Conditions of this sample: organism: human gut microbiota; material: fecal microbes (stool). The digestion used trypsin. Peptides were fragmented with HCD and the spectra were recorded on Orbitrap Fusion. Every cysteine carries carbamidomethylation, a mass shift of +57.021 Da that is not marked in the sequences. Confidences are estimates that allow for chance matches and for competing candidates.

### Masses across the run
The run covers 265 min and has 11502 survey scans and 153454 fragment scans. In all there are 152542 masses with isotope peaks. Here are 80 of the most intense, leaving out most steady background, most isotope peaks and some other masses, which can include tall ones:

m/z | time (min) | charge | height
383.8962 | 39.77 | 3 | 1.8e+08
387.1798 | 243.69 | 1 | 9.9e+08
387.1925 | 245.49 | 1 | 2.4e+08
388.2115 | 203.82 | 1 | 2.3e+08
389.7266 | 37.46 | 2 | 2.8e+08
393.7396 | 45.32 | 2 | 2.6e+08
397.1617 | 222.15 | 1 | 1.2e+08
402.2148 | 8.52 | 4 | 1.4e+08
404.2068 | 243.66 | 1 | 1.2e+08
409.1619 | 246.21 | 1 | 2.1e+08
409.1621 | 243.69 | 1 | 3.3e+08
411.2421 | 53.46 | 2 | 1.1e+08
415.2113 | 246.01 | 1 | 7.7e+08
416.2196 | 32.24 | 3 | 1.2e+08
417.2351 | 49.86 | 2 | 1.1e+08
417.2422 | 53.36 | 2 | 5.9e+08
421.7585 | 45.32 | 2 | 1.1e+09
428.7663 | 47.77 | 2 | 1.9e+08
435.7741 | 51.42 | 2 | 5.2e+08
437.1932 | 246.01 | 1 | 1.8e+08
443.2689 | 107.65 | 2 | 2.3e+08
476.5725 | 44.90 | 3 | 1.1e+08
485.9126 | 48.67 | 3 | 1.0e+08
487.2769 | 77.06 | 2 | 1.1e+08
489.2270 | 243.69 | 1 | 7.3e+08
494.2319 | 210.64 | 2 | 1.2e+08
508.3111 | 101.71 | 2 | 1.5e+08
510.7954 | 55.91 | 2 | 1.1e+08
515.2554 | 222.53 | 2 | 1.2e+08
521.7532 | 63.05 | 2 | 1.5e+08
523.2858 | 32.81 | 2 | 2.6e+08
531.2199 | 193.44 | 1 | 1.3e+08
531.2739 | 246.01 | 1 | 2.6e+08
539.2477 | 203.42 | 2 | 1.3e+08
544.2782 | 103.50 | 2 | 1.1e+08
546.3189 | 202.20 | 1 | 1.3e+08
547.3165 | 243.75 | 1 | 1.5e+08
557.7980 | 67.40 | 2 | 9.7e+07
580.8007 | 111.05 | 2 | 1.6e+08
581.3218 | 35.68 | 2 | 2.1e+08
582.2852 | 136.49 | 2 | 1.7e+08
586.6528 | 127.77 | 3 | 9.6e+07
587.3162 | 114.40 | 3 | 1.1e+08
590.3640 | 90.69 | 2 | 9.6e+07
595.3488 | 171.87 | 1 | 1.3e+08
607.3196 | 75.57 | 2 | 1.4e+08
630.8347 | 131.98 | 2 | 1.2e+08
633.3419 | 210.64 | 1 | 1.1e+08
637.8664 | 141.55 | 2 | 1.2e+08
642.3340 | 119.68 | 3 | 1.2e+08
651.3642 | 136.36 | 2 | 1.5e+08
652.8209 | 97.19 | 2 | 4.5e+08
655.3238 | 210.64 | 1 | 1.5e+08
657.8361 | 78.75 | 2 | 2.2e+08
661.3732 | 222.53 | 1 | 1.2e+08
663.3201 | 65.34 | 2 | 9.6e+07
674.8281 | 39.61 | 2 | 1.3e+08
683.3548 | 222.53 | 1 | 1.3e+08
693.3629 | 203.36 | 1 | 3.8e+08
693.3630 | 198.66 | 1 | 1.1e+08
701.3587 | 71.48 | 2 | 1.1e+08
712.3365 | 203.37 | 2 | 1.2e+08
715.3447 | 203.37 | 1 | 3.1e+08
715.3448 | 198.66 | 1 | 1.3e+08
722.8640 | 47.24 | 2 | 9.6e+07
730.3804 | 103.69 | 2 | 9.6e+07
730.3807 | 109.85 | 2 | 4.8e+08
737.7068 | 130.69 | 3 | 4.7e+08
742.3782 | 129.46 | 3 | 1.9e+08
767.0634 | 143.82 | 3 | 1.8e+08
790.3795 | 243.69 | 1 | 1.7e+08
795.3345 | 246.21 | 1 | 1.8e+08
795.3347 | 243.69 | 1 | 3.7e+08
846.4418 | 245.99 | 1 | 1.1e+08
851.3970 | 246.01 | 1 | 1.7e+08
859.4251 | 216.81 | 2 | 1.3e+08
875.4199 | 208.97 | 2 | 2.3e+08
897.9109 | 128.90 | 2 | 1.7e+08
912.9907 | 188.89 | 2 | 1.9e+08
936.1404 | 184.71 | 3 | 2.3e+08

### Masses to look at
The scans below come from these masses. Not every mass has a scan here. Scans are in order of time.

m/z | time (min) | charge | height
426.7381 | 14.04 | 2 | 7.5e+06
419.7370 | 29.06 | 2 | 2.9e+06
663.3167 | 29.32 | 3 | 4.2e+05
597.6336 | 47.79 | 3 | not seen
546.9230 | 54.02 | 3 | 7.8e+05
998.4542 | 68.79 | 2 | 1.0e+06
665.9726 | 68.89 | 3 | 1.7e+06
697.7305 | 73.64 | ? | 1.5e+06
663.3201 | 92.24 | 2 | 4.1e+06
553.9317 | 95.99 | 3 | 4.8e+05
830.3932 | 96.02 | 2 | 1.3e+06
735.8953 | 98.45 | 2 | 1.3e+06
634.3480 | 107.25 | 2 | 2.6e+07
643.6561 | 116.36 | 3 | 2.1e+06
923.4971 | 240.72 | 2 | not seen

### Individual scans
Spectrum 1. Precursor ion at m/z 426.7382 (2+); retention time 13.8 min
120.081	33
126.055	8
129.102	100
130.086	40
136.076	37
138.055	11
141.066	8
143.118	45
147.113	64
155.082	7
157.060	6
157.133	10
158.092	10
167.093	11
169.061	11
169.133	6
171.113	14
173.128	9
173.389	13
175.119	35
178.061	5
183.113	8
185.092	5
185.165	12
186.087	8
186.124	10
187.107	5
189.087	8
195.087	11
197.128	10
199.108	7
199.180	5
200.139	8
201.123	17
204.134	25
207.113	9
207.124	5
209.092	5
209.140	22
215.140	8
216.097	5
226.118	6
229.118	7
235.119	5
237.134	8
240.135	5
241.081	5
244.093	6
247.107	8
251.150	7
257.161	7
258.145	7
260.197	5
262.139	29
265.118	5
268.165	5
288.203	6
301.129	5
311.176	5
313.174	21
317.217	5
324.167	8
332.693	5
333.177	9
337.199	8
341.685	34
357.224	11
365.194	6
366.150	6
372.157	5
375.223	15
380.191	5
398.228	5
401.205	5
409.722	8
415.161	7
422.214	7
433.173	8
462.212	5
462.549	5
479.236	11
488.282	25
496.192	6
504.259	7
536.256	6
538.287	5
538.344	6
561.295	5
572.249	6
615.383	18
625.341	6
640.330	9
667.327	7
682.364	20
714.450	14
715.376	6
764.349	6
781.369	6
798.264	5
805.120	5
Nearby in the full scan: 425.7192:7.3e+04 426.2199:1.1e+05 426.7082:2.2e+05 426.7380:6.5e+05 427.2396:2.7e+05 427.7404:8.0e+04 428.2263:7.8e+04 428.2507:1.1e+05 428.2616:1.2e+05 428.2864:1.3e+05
First choice: HGGLGGGIGK
Estimated confidence: 0.99
Fragment ions: 129.102 y1-H2O; 147.113 y1; 130.086 y1-NH3; 204.134 y2; 488.282 y6; 195.087 b2; 167.093 a2; 479.236 b6; 186.124 y2-H2O; 337.199 a4; 422.214 b5; 365.194 b4; 536.256 b7; 187.107 y2-NH3; 317.217 y3

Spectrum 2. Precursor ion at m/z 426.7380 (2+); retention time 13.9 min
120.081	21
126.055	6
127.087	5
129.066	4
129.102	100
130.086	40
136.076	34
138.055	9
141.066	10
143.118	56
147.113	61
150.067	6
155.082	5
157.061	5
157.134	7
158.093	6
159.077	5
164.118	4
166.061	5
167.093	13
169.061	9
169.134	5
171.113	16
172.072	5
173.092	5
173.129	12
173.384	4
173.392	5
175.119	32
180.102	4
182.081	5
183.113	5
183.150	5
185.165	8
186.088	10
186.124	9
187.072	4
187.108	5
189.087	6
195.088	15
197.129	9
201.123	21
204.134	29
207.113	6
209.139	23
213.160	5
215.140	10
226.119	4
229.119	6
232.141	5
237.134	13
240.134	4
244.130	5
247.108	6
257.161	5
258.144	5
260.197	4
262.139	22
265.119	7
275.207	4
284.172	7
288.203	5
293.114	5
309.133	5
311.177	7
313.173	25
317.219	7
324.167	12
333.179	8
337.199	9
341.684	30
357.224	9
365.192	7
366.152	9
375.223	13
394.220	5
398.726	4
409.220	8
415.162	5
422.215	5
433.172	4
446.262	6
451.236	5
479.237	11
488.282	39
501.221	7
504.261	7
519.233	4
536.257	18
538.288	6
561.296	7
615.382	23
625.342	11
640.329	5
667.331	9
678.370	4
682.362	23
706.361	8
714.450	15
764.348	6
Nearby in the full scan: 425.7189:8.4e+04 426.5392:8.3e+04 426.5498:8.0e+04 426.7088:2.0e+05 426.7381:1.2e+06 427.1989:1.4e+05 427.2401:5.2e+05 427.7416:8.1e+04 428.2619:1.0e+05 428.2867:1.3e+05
Same precursor as scan 1 and at about the same time. Shared peaks include scan 1's b4, b5, b6, b7, y1, y2, y3 and y6.
First choice: HGGLGGGIGK
Estimated confidence: 0.99
Fragment ions: 129.102 y1-H2O; 147.113 y1; 130.086 y1-NH3; 488.282 y6; 204.134 y2; 536.257 b7; 195.088 b2; 167.093 a2; 479.237 b6; 337.199 a4; 186.124 y2-H2O; 706.361 b9; 365.192 b4; 317.219 y3; 422.215 b5; 172.072 int GGG; 394.220 a5; 187.108 y2-NH3; 678.370 a9

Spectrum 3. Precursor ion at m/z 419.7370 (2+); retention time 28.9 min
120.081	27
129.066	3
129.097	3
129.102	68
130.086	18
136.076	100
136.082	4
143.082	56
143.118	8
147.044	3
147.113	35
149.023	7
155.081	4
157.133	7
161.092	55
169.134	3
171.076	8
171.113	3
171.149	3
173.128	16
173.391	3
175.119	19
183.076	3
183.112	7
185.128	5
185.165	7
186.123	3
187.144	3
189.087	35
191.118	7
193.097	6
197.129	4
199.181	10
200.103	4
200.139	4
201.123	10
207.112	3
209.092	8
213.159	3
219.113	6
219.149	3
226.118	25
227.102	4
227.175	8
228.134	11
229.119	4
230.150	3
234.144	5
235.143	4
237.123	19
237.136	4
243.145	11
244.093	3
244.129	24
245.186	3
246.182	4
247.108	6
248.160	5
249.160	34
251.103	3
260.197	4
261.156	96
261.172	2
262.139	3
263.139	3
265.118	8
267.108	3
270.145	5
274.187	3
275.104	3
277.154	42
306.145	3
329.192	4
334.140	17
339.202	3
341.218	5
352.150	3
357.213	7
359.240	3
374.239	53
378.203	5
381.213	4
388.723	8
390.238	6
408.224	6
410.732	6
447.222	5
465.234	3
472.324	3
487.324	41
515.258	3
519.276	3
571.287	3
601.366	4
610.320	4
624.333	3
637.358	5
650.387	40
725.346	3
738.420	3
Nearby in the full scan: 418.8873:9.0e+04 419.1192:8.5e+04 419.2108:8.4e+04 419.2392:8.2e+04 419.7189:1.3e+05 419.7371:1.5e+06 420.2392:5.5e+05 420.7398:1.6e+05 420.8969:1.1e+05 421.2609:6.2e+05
First choice: STYLINK
Estimated confidence: 0.98
Fragment ions: 136.076 imm. Y; 261.156 y2; 129.102 y1-H2O; 161.092 a2; 374.239 y3; 277.154 int YL; 487.324 y4; 650.387 y5; 147.113 y1; 189.087 b2; 249.160 int YL-CO; 244.129 y2-NH3; 237.123 int TY-CO; 130.086 y1-NH3; 334.140 b3-H2O; 243.145 y2-H2O; 228.134 int IN; 199.181 int LI-CO; 227.175 int LI; 171.076 b2-H2O; 265.118 int TY; 357.213 y3-NH3; 410.732 parent-H2O²⁺; 390.238 int YLI; 247.108 int TY-H2O; 341.218 int LIN; 378.203 int TYL; 447.222 b4-H2O; 200.139 int IN-CO; 465.234 b4; 352.150 b3

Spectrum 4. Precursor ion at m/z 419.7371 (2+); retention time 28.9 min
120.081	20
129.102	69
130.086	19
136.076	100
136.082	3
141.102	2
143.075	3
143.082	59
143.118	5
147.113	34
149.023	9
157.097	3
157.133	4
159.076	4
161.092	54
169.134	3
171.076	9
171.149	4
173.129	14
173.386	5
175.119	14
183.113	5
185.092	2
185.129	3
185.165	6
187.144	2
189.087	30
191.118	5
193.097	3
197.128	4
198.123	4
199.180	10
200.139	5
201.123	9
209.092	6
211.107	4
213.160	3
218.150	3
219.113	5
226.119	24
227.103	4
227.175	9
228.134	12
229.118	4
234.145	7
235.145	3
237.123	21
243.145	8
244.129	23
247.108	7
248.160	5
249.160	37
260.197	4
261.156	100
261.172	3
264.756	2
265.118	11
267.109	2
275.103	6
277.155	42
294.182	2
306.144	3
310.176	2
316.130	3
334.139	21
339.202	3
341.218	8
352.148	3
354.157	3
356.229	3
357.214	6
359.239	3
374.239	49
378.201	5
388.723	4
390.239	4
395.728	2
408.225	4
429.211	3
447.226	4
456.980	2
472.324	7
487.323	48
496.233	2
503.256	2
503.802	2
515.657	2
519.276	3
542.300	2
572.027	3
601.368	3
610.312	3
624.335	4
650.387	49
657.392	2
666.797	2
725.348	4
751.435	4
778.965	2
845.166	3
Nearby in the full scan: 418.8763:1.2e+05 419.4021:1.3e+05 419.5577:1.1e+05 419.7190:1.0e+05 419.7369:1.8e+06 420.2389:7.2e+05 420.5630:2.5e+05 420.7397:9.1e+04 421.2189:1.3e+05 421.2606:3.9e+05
Same precursor as scan 3 and at about the same time. The peaks in common include that scan's b2, b3, y1, y2, y3, y4 and y5.
First choice: STYLINK
Estimated confidence: 0.99
Fragment ions: 261.156 y2; 136.076 imm. Y; 129.102 y1-H2O; 161.092 a2; 374.239 y3; 650.387 y5; 487.323 y4; 277.155 int YL; 249.160 int YL-CO; 147.113 y1; 189.087 b2; 244.129 y2-NH3; 334.139 b3-H2O; 237.123 int TY-CO; 130.086 y1-NH3; 228.134 int IN; 265.118 int TY; 199.180 int LI-CO; 171.076 b2-H2O; 227.175 int LI; 341.218 int LIN; 243.145 y2-H2O; 247.108 int TY-H2O; 357.214 y3-NH3; 200.139 int IN-CO; 378.201 int TYL; 390.239 int YLI; 447.226 b4-H2O; 751.435 y6; 352.148 b3; 356.229 y3-H2O

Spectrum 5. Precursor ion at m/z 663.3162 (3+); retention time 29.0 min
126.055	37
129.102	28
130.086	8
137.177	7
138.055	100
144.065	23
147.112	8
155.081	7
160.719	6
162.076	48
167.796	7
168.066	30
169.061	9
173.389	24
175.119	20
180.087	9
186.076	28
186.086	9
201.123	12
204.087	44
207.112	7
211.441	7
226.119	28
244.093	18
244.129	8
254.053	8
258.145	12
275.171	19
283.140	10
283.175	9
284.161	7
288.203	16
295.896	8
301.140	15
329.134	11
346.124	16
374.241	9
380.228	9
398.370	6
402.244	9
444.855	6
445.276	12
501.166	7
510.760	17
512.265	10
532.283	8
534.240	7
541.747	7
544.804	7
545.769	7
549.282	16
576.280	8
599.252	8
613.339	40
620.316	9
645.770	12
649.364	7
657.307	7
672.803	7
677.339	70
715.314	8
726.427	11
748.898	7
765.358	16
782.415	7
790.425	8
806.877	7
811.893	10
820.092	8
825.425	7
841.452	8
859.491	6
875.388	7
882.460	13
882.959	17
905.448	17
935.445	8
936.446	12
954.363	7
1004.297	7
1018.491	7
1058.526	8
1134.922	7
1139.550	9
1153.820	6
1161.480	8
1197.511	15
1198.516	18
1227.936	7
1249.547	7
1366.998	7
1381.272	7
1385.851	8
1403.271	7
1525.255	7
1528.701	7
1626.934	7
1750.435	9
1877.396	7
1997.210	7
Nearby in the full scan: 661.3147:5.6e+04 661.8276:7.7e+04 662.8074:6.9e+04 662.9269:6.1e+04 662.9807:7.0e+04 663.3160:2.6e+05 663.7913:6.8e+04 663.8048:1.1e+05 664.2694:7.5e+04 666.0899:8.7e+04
First choice: QGEEFSGLFSDIDLNSTK with an M+1 precursor
Estimated confidence: 0.80
Fragment ions: 677.339 y6; 129.102 y1-H2O; 1198.516 b11+i; 905.448 y8; 1197.511 b11; 186.086 b2; 169.061 b2-NH3; 1139.550 y10; 147.112 y1; 790.425 y7; 130.086 y1-NH3; 657.307 parent-NH3³⁺

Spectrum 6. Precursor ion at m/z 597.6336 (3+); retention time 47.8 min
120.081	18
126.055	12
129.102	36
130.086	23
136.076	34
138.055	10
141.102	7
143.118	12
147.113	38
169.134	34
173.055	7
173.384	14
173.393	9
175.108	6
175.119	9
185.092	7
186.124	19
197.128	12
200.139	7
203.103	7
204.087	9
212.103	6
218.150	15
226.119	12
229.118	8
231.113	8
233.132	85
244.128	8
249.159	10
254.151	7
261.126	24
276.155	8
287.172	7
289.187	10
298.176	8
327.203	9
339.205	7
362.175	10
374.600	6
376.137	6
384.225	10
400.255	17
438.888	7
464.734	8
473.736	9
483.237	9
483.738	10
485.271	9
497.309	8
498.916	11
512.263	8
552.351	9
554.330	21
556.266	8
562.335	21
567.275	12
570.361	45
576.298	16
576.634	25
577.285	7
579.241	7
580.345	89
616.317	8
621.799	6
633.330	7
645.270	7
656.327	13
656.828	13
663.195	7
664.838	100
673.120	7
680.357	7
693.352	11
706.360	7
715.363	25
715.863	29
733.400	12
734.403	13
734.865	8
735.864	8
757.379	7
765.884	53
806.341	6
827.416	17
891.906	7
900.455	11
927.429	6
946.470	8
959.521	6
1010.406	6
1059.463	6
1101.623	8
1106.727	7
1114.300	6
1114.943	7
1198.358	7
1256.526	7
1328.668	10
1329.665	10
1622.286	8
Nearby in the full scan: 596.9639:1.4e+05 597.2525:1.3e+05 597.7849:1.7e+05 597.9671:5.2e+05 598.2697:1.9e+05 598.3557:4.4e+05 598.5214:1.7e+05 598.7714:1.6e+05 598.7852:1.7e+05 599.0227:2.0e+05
First choice: M[+15.9949]ITTPNENNRPFAAAK
Estimated confidence: 0.99
Fragment ions: 664.838 y12²⁺; 233.132 a2; 765.884 y14²⁺; 147.113 y1; 129.102 y1-H2O; 715.863 y13²⁺+i; 576.634 parent-CH4SO³⁺+i; 715.363 y13²⁺; 261.126 b2; 130.086 y1-NH3; 120.081 imm. F; 576.298 parent-CH4SO³⁺; 218.150 y2; 656.828 y12-NH3²⁺+i; 656.327 y12-NH3²⁺; 197.128 b2-CH4SO; 362.175 b3; 1329.665 y12+i; 1328.668 y12; 289.187 y3; 298.176 b3-CH4SO; 616.317 y11²⁺; 757.379 y14-NH3²⁺; 200.139 y2-H2O; 254.151 y5²⁺; 706.360 y13-H2O²⁺

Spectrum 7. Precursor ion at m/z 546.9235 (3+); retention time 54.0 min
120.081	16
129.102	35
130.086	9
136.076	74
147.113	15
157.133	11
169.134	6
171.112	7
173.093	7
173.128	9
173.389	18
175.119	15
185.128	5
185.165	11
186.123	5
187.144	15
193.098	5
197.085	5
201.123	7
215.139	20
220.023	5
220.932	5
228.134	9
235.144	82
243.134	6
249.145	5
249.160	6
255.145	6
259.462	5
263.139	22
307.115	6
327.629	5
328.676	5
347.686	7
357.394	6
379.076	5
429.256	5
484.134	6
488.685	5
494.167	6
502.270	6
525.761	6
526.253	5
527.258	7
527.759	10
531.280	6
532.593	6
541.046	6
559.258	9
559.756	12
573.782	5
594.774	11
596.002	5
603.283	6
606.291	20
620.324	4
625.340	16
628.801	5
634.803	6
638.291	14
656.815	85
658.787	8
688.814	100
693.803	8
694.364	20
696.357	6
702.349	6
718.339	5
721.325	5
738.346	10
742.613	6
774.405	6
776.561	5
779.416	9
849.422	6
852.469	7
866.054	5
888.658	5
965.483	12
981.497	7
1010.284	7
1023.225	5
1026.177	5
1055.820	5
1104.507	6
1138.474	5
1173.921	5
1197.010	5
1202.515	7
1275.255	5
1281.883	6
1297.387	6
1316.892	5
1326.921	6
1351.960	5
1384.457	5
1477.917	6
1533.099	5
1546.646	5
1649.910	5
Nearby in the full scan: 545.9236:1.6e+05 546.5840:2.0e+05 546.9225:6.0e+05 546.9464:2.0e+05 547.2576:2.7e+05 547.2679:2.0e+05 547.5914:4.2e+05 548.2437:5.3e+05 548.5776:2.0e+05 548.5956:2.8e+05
First choice: YVTSAPM[+15.9949]PEPQAPGR + a sodium ion in place of a proton (+21.982 Da) (site open)
Estimated confidence: 0.80
Fragment ions: 688.814 y13²⁺; 656.815 y13-CH4SO²⁺; 235.144 a2; 136.076 imm. Y; 263.139 b2; 606.291 y12-CH4SO²⁺; 625.340 y6; 175.119 y1; 638.291 y12²⁺; 594.774 y11²⁺; 738.346 y14²⁺; 559.258 y10²⁺; 527.258 y10-CH4SO²⁺; 702.349 b7-CH4SO

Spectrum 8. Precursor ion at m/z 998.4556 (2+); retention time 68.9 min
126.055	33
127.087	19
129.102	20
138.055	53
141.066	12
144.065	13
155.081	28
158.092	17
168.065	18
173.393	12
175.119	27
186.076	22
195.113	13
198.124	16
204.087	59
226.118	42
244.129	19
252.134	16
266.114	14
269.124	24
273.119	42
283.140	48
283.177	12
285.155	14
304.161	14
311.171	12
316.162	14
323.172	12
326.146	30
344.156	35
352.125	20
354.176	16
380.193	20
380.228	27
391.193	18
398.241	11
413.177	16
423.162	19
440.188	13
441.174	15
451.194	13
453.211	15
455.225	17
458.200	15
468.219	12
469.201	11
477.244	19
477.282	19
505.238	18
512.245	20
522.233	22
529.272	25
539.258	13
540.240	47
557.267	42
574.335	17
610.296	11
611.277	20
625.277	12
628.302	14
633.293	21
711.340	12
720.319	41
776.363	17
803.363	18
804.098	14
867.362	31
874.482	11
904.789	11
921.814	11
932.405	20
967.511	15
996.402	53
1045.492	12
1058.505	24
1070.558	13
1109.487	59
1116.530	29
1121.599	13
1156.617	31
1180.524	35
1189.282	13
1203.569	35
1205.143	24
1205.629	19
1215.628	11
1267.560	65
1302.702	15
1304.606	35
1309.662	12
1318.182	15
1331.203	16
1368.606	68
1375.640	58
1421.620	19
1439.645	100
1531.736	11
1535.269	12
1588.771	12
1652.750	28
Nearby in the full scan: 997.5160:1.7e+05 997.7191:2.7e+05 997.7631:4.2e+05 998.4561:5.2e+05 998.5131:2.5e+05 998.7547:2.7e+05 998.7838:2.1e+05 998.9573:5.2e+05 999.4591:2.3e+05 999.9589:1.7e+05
First choice: ASNAGGVATSALEM[+15.9949]SQNSER
Estimated confidence: 0.99
Fragment ions: 1439.645 y13; 1368.606 y12; 1267.560 y11; 1109.487 y9; 1375.640 y13-CH4SO; 996.402 y8; 540.240 b7-NH3; 557.267 b7; 273.119 b3; 720.319 y6; 344.156 b4; 1304.606 y12-CH4SO; 1180.524 y10; 867.362 y7; 326.146 b4-H2O; 1116.530 y10-CH4SO; 1652.750 y16; 175.119 y1; 529.272 a7; 633.293 y5; 932.405 y8-CH4SO; 611.277 b8-NH3; 1421.620 y13-H2O; 391.193 y3; 803.363 y7-CH4SO; 505.238 y4; 158.092 y1-NH3; 458.200 b6; 441.174 b6-NH3; 316.162 a4; 304.161 y2; 628.302 b8; 285.155 int AGGV; 539.258 b7-H2O; 440.188 b6-H2O; 711.340 b9-H2O; 625.277 y11-H2O²⁺; 1045.492 y9-CH4SO; 141.066 b2-H2O; 610.296 b8-H2O; 1531.736 y15-CH4SO

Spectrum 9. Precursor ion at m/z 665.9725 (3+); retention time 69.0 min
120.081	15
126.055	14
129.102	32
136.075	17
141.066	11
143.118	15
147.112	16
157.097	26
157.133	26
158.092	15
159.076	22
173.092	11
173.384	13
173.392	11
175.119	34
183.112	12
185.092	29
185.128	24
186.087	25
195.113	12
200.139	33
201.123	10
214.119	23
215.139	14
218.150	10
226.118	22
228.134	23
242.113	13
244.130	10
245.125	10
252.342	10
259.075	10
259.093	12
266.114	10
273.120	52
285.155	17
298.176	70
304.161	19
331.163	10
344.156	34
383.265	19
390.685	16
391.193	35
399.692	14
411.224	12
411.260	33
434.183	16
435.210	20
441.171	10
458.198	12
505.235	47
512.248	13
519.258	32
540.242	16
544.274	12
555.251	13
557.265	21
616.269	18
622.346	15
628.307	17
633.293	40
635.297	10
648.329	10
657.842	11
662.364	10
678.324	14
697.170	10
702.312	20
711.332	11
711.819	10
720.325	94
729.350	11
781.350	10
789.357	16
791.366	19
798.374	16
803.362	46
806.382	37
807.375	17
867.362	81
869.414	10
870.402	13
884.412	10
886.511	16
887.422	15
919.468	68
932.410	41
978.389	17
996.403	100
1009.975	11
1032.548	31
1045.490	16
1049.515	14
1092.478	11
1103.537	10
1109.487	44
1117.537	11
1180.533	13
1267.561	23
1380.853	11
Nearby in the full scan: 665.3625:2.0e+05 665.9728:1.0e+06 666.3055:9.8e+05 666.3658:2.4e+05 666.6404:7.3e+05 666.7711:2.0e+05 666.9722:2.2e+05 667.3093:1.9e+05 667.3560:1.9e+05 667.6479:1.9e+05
The same neutral mass as scan 8, at another charge and at about the same time. The peaks in common include that scan's y4, y5, y6, y7, y8, y9, y10 and y11.
First choice: ASNAGGVATSALEM[+15.9949]SQNSER
Estimated confidence: 0.99
Fragment ions: 996.403 y8; 720.325 y6; 867.362 y7; 273.120 b3; 505.235 y4; 803.362 y7-CH4SO; 1109.487 y9; 932.410 y8-CH4SO; 633.293 y5; 391.193 y3; 175.119 y1; 344.156 b4; 129.102 int GV-CO; 157.133 int AL-CO; 157.097 int GV; 186.087 int NA; 185.128 int AL; 228.134 int GVA; 1267.561 y11; 214.119 int GGV; 159.076 b2; 557.265 b7; 702.312 y6-H2O; 304.161 y2; 616.269 y5-NH3; 978.389 y8-H2O; 285.155 int AGGV; 628.307 b8; 789.357 y15-H2O²⁺; 540.242 b7-NH3; 798.374 y15²⁺; 434.183 y7²⁺; 1045.490 y9-CH4SO; 158.092 y1-NH3; 887.422 b11; 555.251 y9²⁺; 870.402 b11-NH3; 1180.533 y10; 458.198 b6; 729.350 b9; 141.066 b2-H2O; 173.092 int AT; 331.163 int ATSA; 245.125 a3; 441.171 b6-NH3; 869.414 b11-H2O

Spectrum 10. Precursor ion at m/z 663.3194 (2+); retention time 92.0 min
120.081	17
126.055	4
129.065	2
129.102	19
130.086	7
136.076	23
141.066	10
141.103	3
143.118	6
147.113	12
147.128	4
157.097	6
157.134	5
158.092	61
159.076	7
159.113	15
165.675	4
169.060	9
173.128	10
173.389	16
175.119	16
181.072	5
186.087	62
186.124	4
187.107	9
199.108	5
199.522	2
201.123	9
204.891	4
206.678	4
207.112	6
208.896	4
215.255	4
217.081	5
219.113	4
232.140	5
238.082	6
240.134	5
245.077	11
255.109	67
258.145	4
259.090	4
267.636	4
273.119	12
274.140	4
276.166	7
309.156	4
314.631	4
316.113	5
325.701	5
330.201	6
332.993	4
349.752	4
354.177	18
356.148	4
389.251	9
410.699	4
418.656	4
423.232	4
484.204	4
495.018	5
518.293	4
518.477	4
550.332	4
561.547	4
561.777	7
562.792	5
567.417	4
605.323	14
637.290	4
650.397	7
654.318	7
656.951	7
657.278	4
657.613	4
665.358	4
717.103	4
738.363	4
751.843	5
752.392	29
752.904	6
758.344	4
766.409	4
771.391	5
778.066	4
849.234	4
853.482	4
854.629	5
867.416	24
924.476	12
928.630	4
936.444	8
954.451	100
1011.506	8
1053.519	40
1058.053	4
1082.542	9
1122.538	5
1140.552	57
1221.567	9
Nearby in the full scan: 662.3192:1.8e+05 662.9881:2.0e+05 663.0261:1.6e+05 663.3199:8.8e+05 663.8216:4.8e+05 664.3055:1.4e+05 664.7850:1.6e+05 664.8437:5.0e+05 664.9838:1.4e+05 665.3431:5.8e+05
First choice: NASVSDFSELTR
Estimated confidence: 0.99
Fragment ions: 954.451 y8; 255.109 b3-H2O; 186.087 b2; 158.092 a2; 1140.552 y10; 1053.519 y9; 752.392 y6; 867.416 y7; 354.177 b4-H2O; 120.081 imm. F; 175.119 y1; 159.113 int SV-CO; 605.323 y5; 273.119 b3; 141.066 int AS-H2O; 187.107 int SV; 169.060 b2-NH3; 389.251 y3; 936.444 y8-H2O; 654.318 parent-H2O²⁺; 276.166 y2; 561.777 y10-H2O²⁺; 159.076 int AS; 217.081 int SE; 240.134 int ASV-H2O; 1122.538 y10-H2O; 518.293 y4; 258.145 int ASV; 274.140 int SVS

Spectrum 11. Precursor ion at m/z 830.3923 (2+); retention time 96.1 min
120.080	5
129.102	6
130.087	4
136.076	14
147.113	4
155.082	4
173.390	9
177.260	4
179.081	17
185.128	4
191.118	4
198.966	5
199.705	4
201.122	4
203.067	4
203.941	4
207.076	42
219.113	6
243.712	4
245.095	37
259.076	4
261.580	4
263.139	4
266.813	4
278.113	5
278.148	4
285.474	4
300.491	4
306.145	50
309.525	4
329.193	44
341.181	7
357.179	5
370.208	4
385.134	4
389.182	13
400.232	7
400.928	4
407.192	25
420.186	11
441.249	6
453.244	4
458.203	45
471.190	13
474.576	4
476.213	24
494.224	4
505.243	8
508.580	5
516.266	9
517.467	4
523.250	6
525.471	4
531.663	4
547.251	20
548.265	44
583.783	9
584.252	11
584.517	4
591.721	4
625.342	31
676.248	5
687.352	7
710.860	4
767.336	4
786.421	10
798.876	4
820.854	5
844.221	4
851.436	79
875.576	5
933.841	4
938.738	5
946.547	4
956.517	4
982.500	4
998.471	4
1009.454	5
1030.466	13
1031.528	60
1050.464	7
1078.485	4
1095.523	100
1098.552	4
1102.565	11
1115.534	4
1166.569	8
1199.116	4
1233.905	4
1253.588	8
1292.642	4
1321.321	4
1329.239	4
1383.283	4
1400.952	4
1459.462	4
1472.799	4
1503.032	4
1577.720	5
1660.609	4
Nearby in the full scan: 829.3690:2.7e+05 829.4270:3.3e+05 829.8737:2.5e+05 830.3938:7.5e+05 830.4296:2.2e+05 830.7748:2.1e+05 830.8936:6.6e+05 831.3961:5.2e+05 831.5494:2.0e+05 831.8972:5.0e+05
First choice: [+43.0058]-YVTSAPM[+15.9949]PEPQAPGR
Estimated confidence: 0.90
Fragment ions: 1095.523 y10; 851.436 y8; 1031.528 y10-CH4SO; 306.145 b2; 548.265 y10²⁺; 329.193 y3; 207.076 b1; 245.095 int PM[+15.9949]; 625.342 y6; 407.192 b3; 476.213 b4-H2O; 547.251 b5-H2O; 179.081 a1; 136.076 imm. Y; 389.182 b3-H2O; 471.190 int PM[+15.9949]PE; 1102.565 y11-CH4SO; 583.783 y11²⁺; 516.266 y10-CH4SO²⁺; 1253.588 y12; 1166.569 y11; 400.232 y4; 523.250 int PEPQA; 357.179 int TSAP; 155.082 int PG; 278.148 a2; 998.471 y9; 494.224 b4; 201.122 int VT

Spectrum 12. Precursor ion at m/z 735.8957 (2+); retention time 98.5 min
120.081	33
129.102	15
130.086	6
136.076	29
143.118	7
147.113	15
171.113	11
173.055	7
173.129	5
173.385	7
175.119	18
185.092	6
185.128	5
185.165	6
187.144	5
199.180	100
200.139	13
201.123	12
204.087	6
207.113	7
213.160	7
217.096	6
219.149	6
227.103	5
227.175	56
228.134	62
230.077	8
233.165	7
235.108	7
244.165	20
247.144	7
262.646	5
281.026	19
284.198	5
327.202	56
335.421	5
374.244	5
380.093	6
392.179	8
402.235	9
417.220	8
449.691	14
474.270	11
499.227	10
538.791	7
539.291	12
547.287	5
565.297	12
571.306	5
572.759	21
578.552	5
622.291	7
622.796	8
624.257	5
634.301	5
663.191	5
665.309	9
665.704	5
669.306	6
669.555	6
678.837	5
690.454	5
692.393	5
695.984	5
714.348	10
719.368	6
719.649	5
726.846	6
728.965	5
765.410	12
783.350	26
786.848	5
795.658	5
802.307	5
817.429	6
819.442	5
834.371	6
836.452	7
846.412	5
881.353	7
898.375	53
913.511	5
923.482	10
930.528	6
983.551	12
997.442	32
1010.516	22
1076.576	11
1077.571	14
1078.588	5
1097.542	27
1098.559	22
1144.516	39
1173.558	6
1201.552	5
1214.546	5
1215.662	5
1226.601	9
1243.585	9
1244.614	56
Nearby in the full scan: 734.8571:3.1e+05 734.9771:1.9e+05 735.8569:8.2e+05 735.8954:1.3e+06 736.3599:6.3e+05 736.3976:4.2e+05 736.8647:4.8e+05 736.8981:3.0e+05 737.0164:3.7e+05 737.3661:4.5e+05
First choice: IIFSSSATVYGTPK
Estimated confidence: 0.99
Fragment ions: 199.180 a2; 1244.614 y12; 227.175 b2; 327.202 y3-H2O; 120.081 imm. F; 136.076 imm. Y; 1097.542 y11; 1010.516 y10; 244.165 y2; 129.102 y1-H2O; 147.113 y1; 765.410 y7; 565.297 y5; 923.482 y9; 402.235 y4; 1226.601 y12-H2O; 836.452 y8; 130.086 y1-NH3; 547.287 y5-H2O; 374.244 b3

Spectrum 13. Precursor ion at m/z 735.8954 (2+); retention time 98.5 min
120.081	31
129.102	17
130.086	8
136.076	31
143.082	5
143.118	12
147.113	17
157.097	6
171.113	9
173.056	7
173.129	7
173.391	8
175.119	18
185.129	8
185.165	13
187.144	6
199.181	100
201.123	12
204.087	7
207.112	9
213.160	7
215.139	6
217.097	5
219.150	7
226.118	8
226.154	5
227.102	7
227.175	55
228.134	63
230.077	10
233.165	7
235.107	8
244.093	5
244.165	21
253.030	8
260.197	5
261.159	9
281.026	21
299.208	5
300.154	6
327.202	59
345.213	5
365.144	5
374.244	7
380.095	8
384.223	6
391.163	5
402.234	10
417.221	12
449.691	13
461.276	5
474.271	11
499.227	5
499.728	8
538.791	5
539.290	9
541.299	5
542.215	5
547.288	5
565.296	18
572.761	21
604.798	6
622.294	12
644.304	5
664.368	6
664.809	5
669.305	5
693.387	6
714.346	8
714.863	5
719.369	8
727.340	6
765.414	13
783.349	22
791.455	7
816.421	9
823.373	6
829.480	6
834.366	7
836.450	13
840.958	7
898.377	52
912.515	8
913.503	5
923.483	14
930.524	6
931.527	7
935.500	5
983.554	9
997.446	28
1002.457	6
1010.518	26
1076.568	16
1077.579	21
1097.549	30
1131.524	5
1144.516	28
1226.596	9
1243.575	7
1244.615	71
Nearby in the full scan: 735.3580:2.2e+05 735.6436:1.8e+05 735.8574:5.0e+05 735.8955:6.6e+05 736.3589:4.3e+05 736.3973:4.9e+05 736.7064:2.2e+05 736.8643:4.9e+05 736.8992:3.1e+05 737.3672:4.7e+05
Same precursor as scan 12 and at about the same time. Recurring here: that scan's y4, y5, y7, y8, y9, y10, y11 and y12.
First choice: IIFSSSATVYGTPK
Estimated confidence: 0.99
Fragment ions: 199.181 a2; 1244.615 y12; 327.202 y3-H2O; 227.175 b2; 120.081 imm. F; 136.076 imm. Y; 1097.549 y11; 1010.518 y10; 244.165 y2; 565.296 y5; 147.113 y1; 129.102 y1-H2O; 923.483 y9; 836.450 y8; 765.414 y7; 201.123 int TV; 402.234 y4; 1226.596 y12-H2O; 261.159 int IF; 207.112 int FS-CO; 130.086 y1-NH3; 235.107 int FS; 374.244 b3; 173.129 int TV-CO; 233.165 int IF-CO; 384.223 y4-H2O; 664.368 y6; 461.276 b4; 345.213 y3; 217.097 int FS-H2O; 226.154 y2-H2O; 547.288 y5-H2O

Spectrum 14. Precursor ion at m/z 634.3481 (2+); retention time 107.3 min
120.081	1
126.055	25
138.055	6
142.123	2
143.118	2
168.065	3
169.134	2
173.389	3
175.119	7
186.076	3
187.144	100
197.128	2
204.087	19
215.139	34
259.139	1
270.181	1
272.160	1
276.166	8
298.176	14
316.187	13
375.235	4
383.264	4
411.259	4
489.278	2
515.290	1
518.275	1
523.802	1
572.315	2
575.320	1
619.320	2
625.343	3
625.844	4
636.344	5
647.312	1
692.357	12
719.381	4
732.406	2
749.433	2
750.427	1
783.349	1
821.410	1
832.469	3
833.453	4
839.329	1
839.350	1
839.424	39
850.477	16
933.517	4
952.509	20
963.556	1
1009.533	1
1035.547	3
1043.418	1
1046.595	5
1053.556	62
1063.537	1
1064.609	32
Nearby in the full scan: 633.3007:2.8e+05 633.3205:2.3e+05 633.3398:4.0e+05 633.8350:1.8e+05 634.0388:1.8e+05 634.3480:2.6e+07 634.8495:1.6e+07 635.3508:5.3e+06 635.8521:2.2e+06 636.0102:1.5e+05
First choice: TLTLFN[+203.0794]VTR
Estimated confidence: 0.90
Fragment ions: 187.144 a2; 1053.556 y7; 839.424 y5; 215.139 b2; 952.509 y6; 298.176 b3-H2O; 316.187 b3; 692.357 y4; 276.166 y2; 175.119 y1; 375.235 y3; 411.259 b4-H2O; 625.844 parent-H2O²⁺+i; 1035.547 y7-H2O; 625.343 parent-H2O²⁺; 197.128 b2-H2O; 821.410 y5-H2O; 518.275 y7-H2O²⁺; 120.081 imm. F; 259.139 y2-NH3

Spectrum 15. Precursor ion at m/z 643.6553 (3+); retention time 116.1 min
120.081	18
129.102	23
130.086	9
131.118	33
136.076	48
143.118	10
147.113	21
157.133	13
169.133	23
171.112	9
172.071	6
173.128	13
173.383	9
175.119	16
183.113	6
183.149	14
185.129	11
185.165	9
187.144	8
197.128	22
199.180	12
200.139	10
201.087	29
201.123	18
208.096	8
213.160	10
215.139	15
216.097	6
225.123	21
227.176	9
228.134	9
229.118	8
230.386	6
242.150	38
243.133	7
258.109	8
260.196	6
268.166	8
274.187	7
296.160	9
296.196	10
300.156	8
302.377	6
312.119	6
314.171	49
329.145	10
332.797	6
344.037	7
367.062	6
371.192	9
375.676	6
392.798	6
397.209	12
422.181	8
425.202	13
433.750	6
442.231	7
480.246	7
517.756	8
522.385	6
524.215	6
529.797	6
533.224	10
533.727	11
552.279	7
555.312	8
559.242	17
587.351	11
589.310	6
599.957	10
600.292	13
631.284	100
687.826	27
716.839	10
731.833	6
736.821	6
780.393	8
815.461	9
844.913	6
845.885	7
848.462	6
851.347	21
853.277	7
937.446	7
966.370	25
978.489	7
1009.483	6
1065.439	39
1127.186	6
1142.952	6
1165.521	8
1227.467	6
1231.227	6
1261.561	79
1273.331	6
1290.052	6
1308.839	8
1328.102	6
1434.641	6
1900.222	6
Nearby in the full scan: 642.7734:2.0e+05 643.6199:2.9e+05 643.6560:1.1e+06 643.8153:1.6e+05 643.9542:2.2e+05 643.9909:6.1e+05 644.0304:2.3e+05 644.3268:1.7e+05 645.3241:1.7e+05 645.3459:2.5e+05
First choice: LQEALLPVVDYEHCSR
Estimated confidence: 0.99
Fragment ions: 631.284 y10²⁺; 1261.561 y10; 314.171 int EAL; 136.076 imm. Y; 1065.439 y8; 242.150 b2; 687.826 y11²⁺; 966.370 y7; 225.123 b2-NH3; 851.347 y6; 559.242 y4; 175.119 y1; 425.202 b4-NH3; 533.727 y8²⁺+i; 329.145 int QEA; 296.196 int PVV; 533.224 y8²⁺; 371.192 b3; 296.160 int EAL-H2O; 555.312 b5; 422.181 y3; 442.231 b4; 524.215 y8-H2O²⁺

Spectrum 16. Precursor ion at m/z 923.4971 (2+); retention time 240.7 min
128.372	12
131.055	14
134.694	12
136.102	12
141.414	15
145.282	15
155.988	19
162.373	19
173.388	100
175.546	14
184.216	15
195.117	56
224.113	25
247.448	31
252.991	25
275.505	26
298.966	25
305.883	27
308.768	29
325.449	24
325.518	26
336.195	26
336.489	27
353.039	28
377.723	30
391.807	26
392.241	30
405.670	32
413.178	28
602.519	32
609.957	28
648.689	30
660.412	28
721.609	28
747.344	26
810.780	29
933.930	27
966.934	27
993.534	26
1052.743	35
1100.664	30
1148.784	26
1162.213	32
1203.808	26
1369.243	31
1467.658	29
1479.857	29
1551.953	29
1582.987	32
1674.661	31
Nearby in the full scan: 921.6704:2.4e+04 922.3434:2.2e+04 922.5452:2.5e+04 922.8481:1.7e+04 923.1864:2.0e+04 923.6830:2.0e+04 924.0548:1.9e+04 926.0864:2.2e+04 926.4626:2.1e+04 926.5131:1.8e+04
First choice: no confident match

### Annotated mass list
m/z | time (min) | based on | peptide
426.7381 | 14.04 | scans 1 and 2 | HGGLGGGIGK
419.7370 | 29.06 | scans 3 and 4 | STYLINK
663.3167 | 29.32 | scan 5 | QGEEFSGLFSDIDLNSTK with an M+1 precursor (uncertain)
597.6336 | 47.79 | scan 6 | M[+15.9949]ITTPNENNRPFAAAK
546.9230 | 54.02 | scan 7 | YVTSAPM[+15.9949]PEPQAPGR and a sodium ion in place of a proton (+21.982 Da), position not fixed by the fragments (uncertain)
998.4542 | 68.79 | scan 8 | ASNAGGVATSALEM[+15.9949]SQNSER
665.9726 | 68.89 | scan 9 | ASNAGGVATSALEM[+15.9949]SQNSER
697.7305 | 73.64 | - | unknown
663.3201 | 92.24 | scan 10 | NASVSDFSELTR
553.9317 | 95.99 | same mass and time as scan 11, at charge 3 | [+43.0058]-YVTSAPM[+15.9949]PEPQAPGR
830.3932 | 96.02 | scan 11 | [+43.0058]-YVTSAPM[+15.9949]PEPQAPGR
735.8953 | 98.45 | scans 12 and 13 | IIFSSSATVYGTPK
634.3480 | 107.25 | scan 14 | TLTLFN[+203.0794]VTR
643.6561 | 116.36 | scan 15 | LQEALLPVVDYEHCSR
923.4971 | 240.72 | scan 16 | unknown